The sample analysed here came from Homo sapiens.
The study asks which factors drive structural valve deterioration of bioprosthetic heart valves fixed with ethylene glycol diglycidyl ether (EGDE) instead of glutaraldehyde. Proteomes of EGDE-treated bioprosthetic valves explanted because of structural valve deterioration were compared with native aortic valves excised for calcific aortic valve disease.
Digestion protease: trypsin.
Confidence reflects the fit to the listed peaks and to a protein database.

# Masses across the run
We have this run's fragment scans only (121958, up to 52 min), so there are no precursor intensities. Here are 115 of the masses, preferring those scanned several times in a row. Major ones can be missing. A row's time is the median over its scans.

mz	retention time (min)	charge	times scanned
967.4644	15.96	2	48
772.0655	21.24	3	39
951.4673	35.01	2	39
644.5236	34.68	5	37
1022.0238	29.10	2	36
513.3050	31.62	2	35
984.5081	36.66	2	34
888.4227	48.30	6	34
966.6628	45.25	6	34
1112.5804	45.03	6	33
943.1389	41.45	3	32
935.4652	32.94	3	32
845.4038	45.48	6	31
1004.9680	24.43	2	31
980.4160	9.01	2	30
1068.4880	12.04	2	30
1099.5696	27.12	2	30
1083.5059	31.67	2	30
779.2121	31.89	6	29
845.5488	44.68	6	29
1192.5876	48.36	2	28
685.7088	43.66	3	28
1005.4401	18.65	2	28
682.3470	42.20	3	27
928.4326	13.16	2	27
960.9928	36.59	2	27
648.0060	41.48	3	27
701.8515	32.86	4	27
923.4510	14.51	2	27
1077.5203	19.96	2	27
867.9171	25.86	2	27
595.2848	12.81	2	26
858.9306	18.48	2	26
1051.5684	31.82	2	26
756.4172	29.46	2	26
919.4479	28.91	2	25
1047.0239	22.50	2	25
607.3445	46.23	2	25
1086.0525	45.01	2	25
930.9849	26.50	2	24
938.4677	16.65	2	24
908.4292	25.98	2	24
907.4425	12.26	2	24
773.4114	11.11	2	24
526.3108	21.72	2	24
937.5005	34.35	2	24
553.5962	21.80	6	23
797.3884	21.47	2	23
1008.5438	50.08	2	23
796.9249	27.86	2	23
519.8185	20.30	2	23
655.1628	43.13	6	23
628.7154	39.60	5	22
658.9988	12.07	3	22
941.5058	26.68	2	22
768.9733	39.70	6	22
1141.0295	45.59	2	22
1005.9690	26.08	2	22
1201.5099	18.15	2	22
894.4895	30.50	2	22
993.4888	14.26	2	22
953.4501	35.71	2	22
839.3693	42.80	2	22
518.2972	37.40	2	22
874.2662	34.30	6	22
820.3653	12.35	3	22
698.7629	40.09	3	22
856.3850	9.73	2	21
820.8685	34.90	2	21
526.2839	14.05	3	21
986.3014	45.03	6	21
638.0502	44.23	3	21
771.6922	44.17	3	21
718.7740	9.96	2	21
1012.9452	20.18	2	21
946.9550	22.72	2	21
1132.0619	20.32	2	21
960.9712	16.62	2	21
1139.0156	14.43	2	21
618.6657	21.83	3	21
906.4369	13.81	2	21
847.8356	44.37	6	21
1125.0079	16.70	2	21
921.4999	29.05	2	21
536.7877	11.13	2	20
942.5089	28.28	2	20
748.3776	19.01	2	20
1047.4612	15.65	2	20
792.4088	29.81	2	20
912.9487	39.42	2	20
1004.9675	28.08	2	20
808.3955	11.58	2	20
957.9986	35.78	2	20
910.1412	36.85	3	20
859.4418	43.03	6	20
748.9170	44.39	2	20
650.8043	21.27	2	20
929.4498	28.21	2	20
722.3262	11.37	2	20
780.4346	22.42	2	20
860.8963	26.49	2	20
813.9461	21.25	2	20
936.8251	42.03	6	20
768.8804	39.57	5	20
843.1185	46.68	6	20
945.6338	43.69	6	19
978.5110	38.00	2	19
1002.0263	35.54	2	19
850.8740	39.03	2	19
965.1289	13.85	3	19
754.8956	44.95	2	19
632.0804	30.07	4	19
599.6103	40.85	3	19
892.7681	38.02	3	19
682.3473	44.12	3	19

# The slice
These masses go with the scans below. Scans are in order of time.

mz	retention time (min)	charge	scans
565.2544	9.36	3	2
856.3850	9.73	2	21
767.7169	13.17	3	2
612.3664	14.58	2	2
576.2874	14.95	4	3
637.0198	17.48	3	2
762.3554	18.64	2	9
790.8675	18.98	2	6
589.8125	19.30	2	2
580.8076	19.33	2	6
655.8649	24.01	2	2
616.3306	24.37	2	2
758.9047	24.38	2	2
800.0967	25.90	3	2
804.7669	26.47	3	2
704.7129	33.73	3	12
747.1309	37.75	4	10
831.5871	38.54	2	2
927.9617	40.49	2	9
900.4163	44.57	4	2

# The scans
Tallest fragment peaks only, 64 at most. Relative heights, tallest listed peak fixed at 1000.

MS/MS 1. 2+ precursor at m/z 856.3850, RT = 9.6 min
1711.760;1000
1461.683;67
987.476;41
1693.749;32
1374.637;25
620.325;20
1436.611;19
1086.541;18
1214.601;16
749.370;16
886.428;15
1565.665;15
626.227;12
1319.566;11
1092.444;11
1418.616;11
Annotation: 620.325 [y6], 626.227 [b5], 749.370 [y7], 886.428 [y8], 987.476 [y9], 1086.541 [y10], 1092.444 [b9], 1214.601 [y11], 1374.637 [y12], 1418.616 [b13-H2O], 1436.611 [b13], 1461.683 [y13], 1565.665 [b14], 1711.760 [precursor]
Peptide: SYSC[Carbamidomethyl]QVTHEGSTVEK
ID confidence: 99%

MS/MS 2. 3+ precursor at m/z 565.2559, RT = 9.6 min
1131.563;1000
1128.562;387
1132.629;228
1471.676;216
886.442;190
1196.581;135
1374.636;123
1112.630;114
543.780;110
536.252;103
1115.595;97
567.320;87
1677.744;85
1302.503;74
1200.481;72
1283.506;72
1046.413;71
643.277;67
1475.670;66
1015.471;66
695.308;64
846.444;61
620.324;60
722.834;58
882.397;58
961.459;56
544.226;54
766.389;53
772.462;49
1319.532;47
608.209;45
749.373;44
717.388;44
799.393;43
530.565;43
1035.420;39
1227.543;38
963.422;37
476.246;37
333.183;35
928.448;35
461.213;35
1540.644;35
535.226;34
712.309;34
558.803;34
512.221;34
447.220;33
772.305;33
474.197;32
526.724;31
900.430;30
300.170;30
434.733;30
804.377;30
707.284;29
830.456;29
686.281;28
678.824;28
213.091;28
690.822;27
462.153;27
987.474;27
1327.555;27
Annotation: 462.153 [b4-H2O], 543.780 [y10(2+)], 608.209 [b5], 620.324 [y6], 678.824 [y12-H2O(2+)], 707.284 [b6], 722.834 [y13-NH3(2+)], 749.373 [y7], 886.442 [y8], 987.474 [y9], 1196.581 [y11-H2O], 1200.481 [b11-H2O], 1302.503 [b12-NH3], 1319.532 [b12], 1374.636 [y12]
Peptide: S[Dehydrated]YSC[Carbamidomethyl]QVTHEGSTVEK
ID confidence: 45%
Other possibilities: SYS[Dehydrated]C[Carbamidomethyl]QVTHEGSTVEK 45%
Localization is not certain.

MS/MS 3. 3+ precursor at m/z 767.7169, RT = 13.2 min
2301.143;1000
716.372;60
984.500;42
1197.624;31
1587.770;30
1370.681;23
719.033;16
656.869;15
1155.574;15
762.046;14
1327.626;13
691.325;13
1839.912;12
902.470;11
Annotation: 691.325 [b5], 716.372 [y7], 762.046 [precursor-NH3(3+)], 902.470 [y9], 984.500 [y18(2+)], 1197.624 [b9], 1839.912 [y17], 2301.143 [precursor]
Peptide: FWKDNLQHKDSSVPNTGTAR
ID confidence: 90%

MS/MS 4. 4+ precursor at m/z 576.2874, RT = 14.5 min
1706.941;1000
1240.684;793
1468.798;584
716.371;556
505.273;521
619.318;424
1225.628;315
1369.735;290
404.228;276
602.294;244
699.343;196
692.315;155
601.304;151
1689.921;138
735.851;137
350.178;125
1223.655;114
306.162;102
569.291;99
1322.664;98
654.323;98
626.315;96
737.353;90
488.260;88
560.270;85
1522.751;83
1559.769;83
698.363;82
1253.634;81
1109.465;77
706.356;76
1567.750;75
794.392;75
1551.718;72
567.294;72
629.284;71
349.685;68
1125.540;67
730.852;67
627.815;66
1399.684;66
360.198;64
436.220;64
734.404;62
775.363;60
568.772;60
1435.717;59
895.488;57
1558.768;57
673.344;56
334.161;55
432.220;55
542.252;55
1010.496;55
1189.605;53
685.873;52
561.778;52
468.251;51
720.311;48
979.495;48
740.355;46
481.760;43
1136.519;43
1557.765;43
Annotation: 306.162 [a2], 334.161 [b2], 349.685 [y7-H2O(2+)], 350.178 [y7-NH3(2+)], 404.228 [y4], 505.273 [y5], 601.304 [y6-H2O], 602.294 [y6-NH3], 619.318 [y6], 692.315 [b5], 698.363 [y7-H2O], 699.343 [y7-NH3], 716.371 [y7], 735.851 [b12-NH3(2+)]
Peptide: FWKDN[Deamidated]LQHKDSSVPNTGTAR
ID confidence: 80%

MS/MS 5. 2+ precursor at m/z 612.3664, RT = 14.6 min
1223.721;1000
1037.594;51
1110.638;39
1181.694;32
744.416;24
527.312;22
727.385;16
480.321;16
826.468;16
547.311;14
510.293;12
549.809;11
Annotation: 480.321 [b5], 527.312 [y9(2+)], 547.311 [y10-NH3(2+)], 727.385 [y6-NH3], 744.416 [y6], 826.468 [y7-NH3], 1110.638 [y10], 1223.721 [precursor]
Peptide: LGPLVEQGRVR
ID confidence: 90%

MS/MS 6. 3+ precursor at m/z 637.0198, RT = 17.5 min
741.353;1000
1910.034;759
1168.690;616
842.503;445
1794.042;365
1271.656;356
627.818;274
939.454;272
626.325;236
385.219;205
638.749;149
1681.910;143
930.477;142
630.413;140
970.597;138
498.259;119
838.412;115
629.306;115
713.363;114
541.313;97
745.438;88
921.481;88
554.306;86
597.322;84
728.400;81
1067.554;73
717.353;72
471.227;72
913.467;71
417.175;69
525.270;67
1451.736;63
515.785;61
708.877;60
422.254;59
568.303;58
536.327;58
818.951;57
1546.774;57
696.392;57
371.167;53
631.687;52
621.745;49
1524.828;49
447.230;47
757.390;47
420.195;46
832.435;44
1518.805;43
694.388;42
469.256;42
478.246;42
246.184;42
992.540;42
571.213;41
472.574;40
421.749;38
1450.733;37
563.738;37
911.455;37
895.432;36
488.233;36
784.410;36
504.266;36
Annotation: 246.184 [y2], 385.219 [b3], 421.749 [y8(2+)], 498.259 [internal PDATL], 525.270 [b10-H2O(2+)], 536.327 [y10(2+)], 597.322 [internal PDATLV], 626.325 [b6], 630.413 [y6], 713.363 [a7], 717.353 [b14-H2O(2+)], 741.353 [b7], 745.438 [y7], 832.435 [b16(2+)], 838.412 [b8], 842.503 [y8], 911.455 [a9], 939.454 [b9], 970.597 [y9], 1067.554 [b10], 1168.690 [y11], 1451.736 [b14], 1524.828 [y15], 1546.774 [b15-H2O], 1794.042 [y17]
Peptide: DIRPGSDPTKPDATLVVK
ID confidence: 99%

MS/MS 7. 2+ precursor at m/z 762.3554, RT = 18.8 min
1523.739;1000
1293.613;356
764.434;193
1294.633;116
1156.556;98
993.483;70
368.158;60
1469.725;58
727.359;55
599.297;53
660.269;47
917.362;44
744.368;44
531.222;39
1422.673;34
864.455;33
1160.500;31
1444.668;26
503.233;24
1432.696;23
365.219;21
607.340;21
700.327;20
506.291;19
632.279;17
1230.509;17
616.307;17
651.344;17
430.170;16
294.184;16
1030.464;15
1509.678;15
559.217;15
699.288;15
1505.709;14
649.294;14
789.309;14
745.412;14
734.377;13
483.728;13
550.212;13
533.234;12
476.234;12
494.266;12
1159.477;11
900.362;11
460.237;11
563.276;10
Annotation: 294.184 [y2], 365.219 [y3], 368.158 [b3], 494.266 [y4], 531.222 [b4], 559.217 [internal EHYE], 607.340 [y5], 660.269 [b5], 789.309 [b6], 864.455 [y7], 917.362 [b7], 993.483 [y8], 1030.464 [b8], 1156.556 [y9], 1159.477 [b9], 1230.509 [b10], 1293.613 [y10], 1422.673 [y11]
Peptide: TEHYEEQIEAFK
ID confidence: 99%

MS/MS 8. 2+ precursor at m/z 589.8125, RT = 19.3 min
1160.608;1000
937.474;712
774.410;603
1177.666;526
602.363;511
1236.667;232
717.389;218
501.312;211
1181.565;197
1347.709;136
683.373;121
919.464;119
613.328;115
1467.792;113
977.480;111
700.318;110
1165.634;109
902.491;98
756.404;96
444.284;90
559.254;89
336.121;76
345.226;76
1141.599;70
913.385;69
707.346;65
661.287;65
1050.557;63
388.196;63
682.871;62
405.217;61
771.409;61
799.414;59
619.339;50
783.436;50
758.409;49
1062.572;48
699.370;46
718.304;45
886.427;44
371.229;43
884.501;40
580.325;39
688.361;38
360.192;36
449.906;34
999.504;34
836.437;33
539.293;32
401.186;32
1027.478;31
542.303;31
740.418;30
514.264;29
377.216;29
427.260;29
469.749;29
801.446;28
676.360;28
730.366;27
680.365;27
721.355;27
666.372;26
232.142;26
Annotation: 232.142 [y2], 336.121 [internal YGD], 345.226 [y3], 371.229 [internal TGVL], 377.216 [a3], 405.217 [b3], 501.312 [y5], 559.254 [b5-H2O], 602.363 [y6], 661.287 [b6-NH3], 717.389 [y7], 718.304 [b7-NH3], 756.404 [y8-H2O], 774.410 [y8], 919.464 [y9-H2O], 937.474 [y9], 1050.557 [y10]
Peptide: QLYGDTGVLGR
ID confidence: 99%

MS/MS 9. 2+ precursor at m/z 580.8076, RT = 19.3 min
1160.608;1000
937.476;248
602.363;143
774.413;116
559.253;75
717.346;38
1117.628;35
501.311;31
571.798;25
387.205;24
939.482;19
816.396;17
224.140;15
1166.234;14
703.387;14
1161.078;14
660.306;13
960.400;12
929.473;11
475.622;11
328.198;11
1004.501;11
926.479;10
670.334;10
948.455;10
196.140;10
Annotation: -
Peptide: none found

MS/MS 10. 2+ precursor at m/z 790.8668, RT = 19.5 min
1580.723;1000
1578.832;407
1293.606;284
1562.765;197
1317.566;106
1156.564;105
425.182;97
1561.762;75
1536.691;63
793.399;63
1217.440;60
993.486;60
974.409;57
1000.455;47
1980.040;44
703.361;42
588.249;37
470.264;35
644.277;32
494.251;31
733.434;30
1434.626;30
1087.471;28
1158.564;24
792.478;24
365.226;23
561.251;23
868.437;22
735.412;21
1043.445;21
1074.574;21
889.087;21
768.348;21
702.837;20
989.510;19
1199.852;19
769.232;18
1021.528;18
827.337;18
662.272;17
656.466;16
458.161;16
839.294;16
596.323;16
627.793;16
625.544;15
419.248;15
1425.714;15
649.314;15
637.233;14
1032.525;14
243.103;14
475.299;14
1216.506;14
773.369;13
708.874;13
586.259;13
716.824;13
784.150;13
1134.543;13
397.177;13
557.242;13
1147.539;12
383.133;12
Annotation: 397.177 [a3], 425.182 [b3], 588.249 [b4], 644.277 [b10(2+)], 702.837 [y11-H2O(2+)], 735.412 [y6], 993.486 [y8], 1087.471 [b8], 1156.564 [y9], 1216.506 [b9], 1293.606 [y10], 1434.626 [b11], 1580.723 [precursor]
Peptide: [Carbamidomethyl]-TEHYEEQIEAFK
ID confidence: 35%
Other possibilities: TE[Carbamidomethyl]HYEEQIEAFK 30%; TEH[Carbamidomethyl]YEEQIEAFK 5%
Localization is not certain.

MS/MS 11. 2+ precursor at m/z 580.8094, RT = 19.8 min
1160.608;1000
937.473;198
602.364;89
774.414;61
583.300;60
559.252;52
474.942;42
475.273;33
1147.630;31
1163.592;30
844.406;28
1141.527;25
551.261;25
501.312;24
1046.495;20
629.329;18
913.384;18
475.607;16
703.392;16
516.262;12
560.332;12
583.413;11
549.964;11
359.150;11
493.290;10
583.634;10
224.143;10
Annotation: -
Peptide: none found

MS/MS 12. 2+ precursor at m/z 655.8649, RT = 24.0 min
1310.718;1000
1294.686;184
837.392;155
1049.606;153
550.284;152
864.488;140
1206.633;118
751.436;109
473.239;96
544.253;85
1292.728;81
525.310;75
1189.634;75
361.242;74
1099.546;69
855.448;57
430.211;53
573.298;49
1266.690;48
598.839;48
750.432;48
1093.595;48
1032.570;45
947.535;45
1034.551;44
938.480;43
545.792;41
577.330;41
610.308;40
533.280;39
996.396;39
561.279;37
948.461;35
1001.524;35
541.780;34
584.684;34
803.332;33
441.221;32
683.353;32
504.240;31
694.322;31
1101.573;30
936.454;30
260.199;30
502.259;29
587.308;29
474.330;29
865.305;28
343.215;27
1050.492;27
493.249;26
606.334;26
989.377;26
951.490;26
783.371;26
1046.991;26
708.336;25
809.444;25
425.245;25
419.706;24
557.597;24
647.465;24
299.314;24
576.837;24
Annotation: 260.199 [y2], 361.242 [y3], 430.211 [b3-NH3], 474.330 [y4], 525.310 [y8(2+)], 544.253 [b4-NH3], 561.279 [b4], 598.839 [y9(2+)], 708.336 [b5], 750.432 [y6], 837.392 [b6], 864.488 [y7], 1032.570 [y8-NH3], 1049.606 [y8], 1310.718 [precursor]
Peptide: NFK[Carbamidomethyl]NFEITIK
ID confidence: 90%

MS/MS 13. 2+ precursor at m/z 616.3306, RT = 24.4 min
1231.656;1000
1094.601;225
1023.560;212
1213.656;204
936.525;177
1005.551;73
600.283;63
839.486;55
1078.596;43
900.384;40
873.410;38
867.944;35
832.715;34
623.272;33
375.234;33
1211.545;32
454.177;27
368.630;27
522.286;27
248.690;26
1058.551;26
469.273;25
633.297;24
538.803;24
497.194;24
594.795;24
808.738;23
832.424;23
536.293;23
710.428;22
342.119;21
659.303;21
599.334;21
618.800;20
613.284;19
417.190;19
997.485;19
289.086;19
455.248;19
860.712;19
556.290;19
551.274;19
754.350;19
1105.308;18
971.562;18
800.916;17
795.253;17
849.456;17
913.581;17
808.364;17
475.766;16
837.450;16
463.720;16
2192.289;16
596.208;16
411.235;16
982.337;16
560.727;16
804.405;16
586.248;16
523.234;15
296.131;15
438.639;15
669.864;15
Annotation: 296.131 [b3], 375.234 [y3], 411.235 [y7-H2O(2+)], 538.803 [y10-H2O(2+)], 710.428 [y6], 839.486 [y7], 936.525 [y8], 1005.551 [y9-H2O], 1023.560 [y9], 1094.601 [y10], 1231.656 [precursor]
Peptide: HASPEHVVVTR
ID confidence: 99%

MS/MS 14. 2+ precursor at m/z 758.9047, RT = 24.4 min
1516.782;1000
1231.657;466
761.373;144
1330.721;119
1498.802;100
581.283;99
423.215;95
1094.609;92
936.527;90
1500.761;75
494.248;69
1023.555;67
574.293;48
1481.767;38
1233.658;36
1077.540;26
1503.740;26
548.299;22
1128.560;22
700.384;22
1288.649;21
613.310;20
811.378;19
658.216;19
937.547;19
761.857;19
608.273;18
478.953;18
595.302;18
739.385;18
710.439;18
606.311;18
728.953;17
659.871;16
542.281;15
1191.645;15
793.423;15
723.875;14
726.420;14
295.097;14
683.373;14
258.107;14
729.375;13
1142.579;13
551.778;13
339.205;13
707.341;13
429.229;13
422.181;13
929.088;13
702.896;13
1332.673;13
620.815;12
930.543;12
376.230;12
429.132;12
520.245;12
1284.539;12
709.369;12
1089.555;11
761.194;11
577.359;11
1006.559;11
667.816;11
Against scan 13, the neutral mass is about 285.15 Da heavier. Recurring here: scan 13's y6, y8, y9 and y10. Moved by the same mass: that scan's b3 to 581.283 (b5 here).
Annotation: 423.215 [b3], 494.248 [b4], 581.283 [b5], 710.439 [y6], 936.527 [y8], 1023.555 [y9], 1094.609 [y10], 1142.579 [b10], 1231.657 [y11], 1330.721 [y12]
Peptide: WVHASPEHVVVTR
ID confidence: 99%

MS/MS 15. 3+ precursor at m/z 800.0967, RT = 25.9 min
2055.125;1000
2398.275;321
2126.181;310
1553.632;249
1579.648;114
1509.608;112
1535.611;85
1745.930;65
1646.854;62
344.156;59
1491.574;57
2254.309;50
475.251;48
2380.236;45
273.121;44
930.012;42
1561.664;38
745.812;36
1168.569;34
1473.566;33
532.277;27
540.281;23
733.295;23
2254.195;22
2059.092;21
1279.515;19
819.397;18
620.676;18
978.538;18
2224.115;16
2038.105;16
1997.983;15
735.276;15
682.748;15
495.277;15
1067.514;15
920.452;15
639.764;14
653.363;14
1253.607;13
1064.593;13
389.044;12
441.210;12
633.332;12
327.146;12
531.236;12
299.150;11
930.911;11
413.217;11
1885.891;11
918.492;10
Annotation: 273.121 [b3], 344.156 [b4], 413.217 [a5], 441.210 [b5], 540.281 [b6], 653.363 [b7], 930.012 [y16(2+)], 1646.854 [y14], 1745.930 [y15], 2038.105 [y18-NH3], 2055.125 [y18], 2126.181 [y19], 2254.195 [y20], 2398.275 [precursor]
Peptide: SGQAPVLVIYEDSKRPSGIPER
ID confidence: 90%

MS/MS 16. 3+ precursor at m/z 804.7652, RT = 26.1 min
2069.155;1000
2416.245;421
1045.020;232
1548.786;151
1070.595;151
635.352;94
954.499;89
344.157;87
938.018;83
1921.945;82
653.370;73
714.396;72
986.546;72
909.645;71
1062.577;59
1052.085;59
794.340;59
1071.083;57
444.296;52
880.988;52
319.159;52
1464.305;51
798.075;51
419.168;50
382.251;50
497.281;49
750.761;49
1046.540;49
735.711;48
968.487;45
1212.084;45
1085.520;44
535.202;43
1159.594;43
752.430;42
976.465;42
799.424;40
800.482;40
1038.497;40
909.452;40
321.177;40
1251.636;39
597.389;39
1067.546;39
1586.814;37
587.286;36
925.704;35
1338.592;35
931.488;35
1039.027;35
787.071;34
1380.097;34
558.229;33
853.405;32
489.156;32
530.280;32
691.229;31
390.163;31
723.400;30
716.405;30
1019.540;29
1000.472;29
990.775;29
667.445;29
Annotation: 344.157 [b4], 497.281 [y4-NH3], 635.352 [b7-H2O], 653.370 [b7], 752.430 [b8], 986.546 [y17(2+)], 1070.595 [y19(2+)], 2069.155 [y18]
Peptide: SGQAPVLVIYE[Methyl]DSKRPSGIPER
ID confidence: 10%
Other possibilities: SGQAPVLVIYED[Methyl]SKRPSGIPER 10%; SGQAPVLVIYEDSKRPSGIPE[Methyl]R 10%; SGQAPVLVIYEDSK[Methyl]RPSGIPER 5%
Localization is not certain.

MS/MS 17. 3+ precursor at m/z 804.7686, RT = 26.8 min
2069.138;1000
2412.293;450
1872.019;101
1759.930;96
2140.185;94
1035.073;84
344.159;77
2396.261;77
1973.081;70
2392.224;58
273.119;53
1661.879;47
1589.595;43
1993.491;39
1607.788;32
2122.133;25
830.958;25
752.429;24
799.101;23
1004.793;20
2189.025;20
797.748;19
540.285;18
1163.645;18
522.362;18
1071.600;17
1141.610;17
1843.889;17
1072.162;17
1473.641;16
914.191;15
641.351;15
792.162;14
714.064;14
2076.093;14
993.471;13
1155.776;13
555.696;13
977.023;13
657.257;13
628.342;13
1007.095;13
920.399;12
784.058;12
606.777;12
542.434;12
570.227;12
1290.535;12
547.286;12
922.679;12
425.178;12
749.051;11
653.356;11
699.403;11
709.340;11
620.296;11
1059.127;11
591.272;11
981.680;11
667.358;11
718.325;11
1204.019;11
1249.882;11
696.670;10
Annotation: -
Peptide: no reliable match

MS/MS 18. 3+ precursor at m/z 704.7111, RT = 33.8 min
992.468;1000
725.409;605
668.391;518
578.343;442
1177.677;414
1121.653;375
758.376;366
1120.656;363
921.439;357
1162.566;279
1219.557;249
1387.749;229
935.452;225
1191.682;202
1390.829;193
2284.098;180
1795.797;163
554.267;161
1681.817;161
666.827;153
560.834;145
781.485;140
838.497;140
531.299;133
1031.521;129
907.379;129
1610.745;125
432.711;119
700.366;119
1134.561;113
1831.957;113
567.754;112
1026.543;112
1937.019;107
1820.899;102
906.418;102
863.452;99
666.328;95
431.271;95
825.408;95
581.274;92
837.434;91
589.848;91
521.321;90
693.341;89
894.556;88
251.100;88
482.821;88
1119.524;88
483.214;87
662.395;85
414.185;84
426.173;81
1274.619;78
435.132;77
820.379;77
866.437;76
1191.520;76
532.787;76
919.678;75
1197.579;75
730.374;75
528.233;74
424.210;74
Annotation: 521.321 [y4], 560.834 [y9(2+)], 666.328 [b10(2+)], 666.827 [b10(2+) iso1], 668.391 [y5], 758.376 [b5], 781.485 [y6], 894.556 [y7], 921.439 [b6], 992.468 [b7], 1120.656 [y9], 1121.653 [y9 iso1], 1191.682 [y10]
Peptide: RH[Carbamidomethyl]PYFYAPELLFFAKR
ID confidence: 20%
Other possibilities: [Carbamidomethyl]-RHPYFYAPELLFFAKR 15%
Localization is not certain.

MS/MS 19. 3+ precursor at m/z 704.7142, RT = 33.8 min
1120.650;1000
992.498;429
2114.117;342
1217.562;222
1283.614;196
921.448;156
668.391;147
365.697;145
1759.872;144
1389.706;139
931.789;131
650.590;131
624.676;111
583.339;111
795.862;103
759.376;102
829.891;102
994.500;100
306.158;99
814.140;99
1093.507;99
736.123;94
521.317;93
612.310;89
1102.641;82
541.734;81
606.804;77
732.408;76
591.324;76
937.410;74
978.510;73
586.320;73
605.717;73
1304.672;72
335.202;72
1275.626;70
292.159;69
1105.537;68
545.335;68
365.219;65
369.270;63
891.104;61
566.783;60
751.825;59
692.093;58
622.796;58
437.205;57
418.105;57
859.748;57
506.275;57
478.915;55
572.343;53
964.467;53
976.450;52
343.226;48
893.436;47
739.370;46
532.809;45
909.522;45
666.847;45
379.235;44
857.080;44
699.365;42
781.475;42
Annotation: 306.158 [b4(2+)], 521.317 [y4], 668.391 [y5], 781.475 [y6], 921.448 [b6], 978.510 [y15(2+)], 1102.641 [y9-H2O], 1120.650 [y9]
Peptide: RH[Carbamidomethyl]PYFYAPELLFFAKR
ID confidence: 20%
Other possibilities: [Carbamidomethyl]-RHPYFYAPELLFFAKR 20%
Localization is not certain.

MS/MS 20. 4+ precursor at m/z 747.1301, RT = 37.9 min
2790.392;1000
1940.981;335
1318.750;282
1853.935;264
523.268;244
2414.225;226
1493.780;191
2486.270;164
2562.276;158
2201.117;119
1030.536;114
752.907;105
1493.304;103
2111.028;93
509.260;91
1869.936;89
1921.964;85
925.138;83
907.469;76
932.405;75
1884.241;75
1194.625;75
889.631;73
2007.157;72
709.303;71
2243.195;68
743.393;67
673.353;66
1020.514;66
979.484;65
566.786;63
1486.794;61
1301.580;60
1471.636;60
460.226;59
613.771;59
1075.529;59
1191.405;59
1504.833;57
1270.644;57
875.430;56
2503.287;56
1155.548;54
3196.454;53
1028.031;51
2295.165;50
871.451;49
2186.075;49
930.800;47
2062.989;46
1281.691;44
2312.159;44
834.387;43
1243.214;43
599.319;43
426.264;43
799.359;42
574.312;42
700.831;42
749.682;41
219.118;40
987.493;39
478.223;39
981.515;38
Annotation: 523.268 [b8(2+)], 566.786 [b9(2+)], 752.907 [y13(2+)], 834.387 [b13(2+)], 875.430 [b6], 907.469 [y23(3+)], 1270.644 [y22-NH3(2+)], 1318.750 [y12], 1486.794 [y13-H2O], 1504.833 [y13], 1853.935 [y16], 1940.981 [y17]
Peptide: KHYLM[Oxidation]WGLSSDFWGEKPNLSYIIGK
ID confidence: 85%
Other possibilities: KHYLMW[Oxidation]GLSSDFWGEKPNLSYIIGK 5%
Localization is not certain.

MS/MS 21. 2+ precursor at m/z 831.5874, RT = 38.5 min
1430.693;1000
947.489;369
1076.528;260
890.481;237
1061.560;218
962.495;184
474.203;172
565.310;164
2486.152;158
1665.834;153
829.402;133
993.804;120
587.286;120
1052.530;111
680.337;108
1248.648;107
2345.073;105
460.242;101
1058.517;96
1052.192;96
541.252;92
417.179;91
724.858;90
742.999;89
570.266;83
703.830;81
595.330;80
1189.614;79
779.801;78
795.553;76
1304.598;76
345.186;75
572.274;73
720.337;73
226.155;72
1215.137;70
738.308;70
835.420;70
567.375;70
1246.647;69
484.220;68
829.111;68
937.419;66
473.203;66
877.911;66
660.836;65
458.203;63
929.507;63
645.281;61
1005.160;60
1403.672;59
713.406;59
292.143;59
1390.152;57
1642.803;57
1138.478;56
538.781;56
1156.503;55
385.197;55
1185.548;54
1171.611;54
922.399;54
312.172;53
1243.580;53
Annotation: -
Peptide: unidentified

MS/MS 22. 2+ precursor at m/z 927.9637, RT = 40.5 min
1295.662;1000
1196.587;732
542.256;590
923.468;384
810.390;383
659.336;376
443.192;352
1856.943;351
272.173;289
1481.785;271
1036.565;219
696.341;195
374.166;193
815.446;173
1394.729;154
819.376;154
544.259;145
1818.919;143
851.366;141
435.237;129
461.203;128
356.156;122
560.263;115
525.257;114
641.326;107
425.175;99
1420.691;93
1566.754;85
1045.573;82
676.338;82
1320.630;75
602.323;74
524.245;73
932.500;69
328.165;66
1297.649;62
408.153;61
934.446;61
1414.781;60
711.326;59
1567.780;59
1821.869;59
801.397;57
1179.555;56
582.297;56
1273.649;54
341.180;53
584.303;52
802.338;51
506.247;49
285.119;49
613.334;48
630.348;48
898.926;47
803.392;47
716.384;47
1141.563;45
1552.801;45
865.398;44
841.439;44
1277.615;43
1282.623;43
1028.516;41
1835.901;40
Annotation: 272.173 [y2], 285.119 [b3-H2O], 356.156 [b4-H2O], 374.166 [b4], 435.237 [y3], 443.192 [b5-H2O], 461.203 [b5], 542.256 [b6-H2O], 560.263 [b6], 582.297 [y4], 641.326 [b7-H2O], 659.336 [b7], 696.341 [y5], 810.390 [y6], 819.376 [b8], 923.468 [y7], 1036.565 [y8], 1141.563 [b11-H2O], 1179.555 [y9-NH3], 1196.587 [y9], 1295.662 [y10], 1394.729 [y11], 1420.691 [b13], 1481.785 [y12], 1552.801 [y13], 1566.754 [b14-NH3]
Peptide: [Carbamidomethyl]-SGTASVVC[Carbamidomethyl]LLNNFYPR
ID confidence: 70%

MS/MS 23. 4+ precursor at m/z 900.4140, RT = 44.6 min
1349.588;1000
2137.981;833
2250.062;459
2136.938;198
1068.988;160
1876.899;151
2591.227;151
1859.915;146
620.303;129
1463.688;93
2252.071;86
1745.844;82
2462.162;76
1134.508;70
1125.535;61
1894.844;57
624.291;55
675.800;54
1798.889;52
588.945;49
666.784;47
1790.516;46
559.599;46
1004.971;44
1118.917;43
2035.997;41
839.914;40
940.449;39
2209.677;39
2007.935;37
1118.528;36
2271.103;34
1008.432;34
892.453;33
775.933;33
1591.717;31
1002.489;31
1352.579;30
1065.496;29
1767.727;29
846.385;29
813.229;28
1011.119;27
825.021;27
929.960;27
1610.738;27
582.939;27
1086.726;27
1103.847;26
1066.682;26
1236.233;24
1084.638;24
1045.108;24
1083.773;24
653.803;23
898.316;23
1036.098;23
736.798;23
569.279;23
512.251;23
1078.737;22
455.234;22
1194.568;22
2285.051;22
Annotation: 512.251 [y4], 559.599 [b14(3+)], 569.279 [y5], 624.291 [b10(2+)], 666.784 [y11-NH3(2+)], 846.385 [y7], 929.960 [b16-H2O(2+)], 1068.988 [b18(2+)], 1118.528 [b9], 1125.535 [b19(2+)], 1349.588 [y11], 1591.717 [y13], 1876.899 [b16], 2007.935 [b17], 2136.938 [b18], 2250.062 [b19], 2462.162 [b21]
Peptide: MRKDDIMLDEGMLQSLMELPDQYNYGMYAK
ID confidence: 90%

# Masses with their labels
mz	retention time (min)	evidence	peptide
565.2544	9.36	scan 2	S[Dehydrated]YSC[Carbamidomethyl]QVTHEGSTVEK (site uncertain)
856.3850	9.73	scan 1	SYSC[Carbamidomethyl]QVTHEGSTVEK
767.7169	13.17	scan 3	FWKDNLQHKDSSVPNTGTAR
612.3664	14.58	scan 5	LGPLVEQGRVR
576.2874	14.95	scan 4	FWKDN[Deamidated]LQHKDSSVPNTGTAR (uncertain)
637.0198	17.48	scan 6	DIRPGSDPTKPDATLVVK
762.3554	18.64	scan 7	TEHYEEQIEAFK
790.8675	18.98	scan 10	[Carbamidomethyl]-TEHYEEQIEAFK (only a guess)
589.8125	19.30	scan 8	QLYGDTGVLGR
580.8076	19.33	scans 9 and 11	unassigned
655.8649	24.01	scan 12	NFK[Carbamidomethyl]NFEITIK
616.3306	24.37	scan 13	HASPEHVVVTR
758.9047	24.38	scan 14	WVHASPEHVVVTR
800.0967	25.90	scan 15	SGQAPVLVIYEDSKRPSGIPER
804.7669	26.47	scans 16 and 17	SGQAPVLVIYE[Methyl]DSKRPSGIPER (only a guess)
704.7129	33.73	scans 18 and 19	RH[Carbamidomethyl]PYFYAPELLFFAKR (only a guess)
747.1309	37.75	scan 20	KHYLM[Oxidation]WGLSSDFWGEKPNLSYIIGK (site uncertain)
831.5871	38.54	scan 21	unassigned
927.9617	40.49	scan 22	[Carbamidomethyl]-SGTASVVC[Carbamidomethyl]LLNNFYPR (uncertain)
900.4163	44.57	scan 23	MRKDDIMLDEGMLQSLMELPDQYNYGMYAK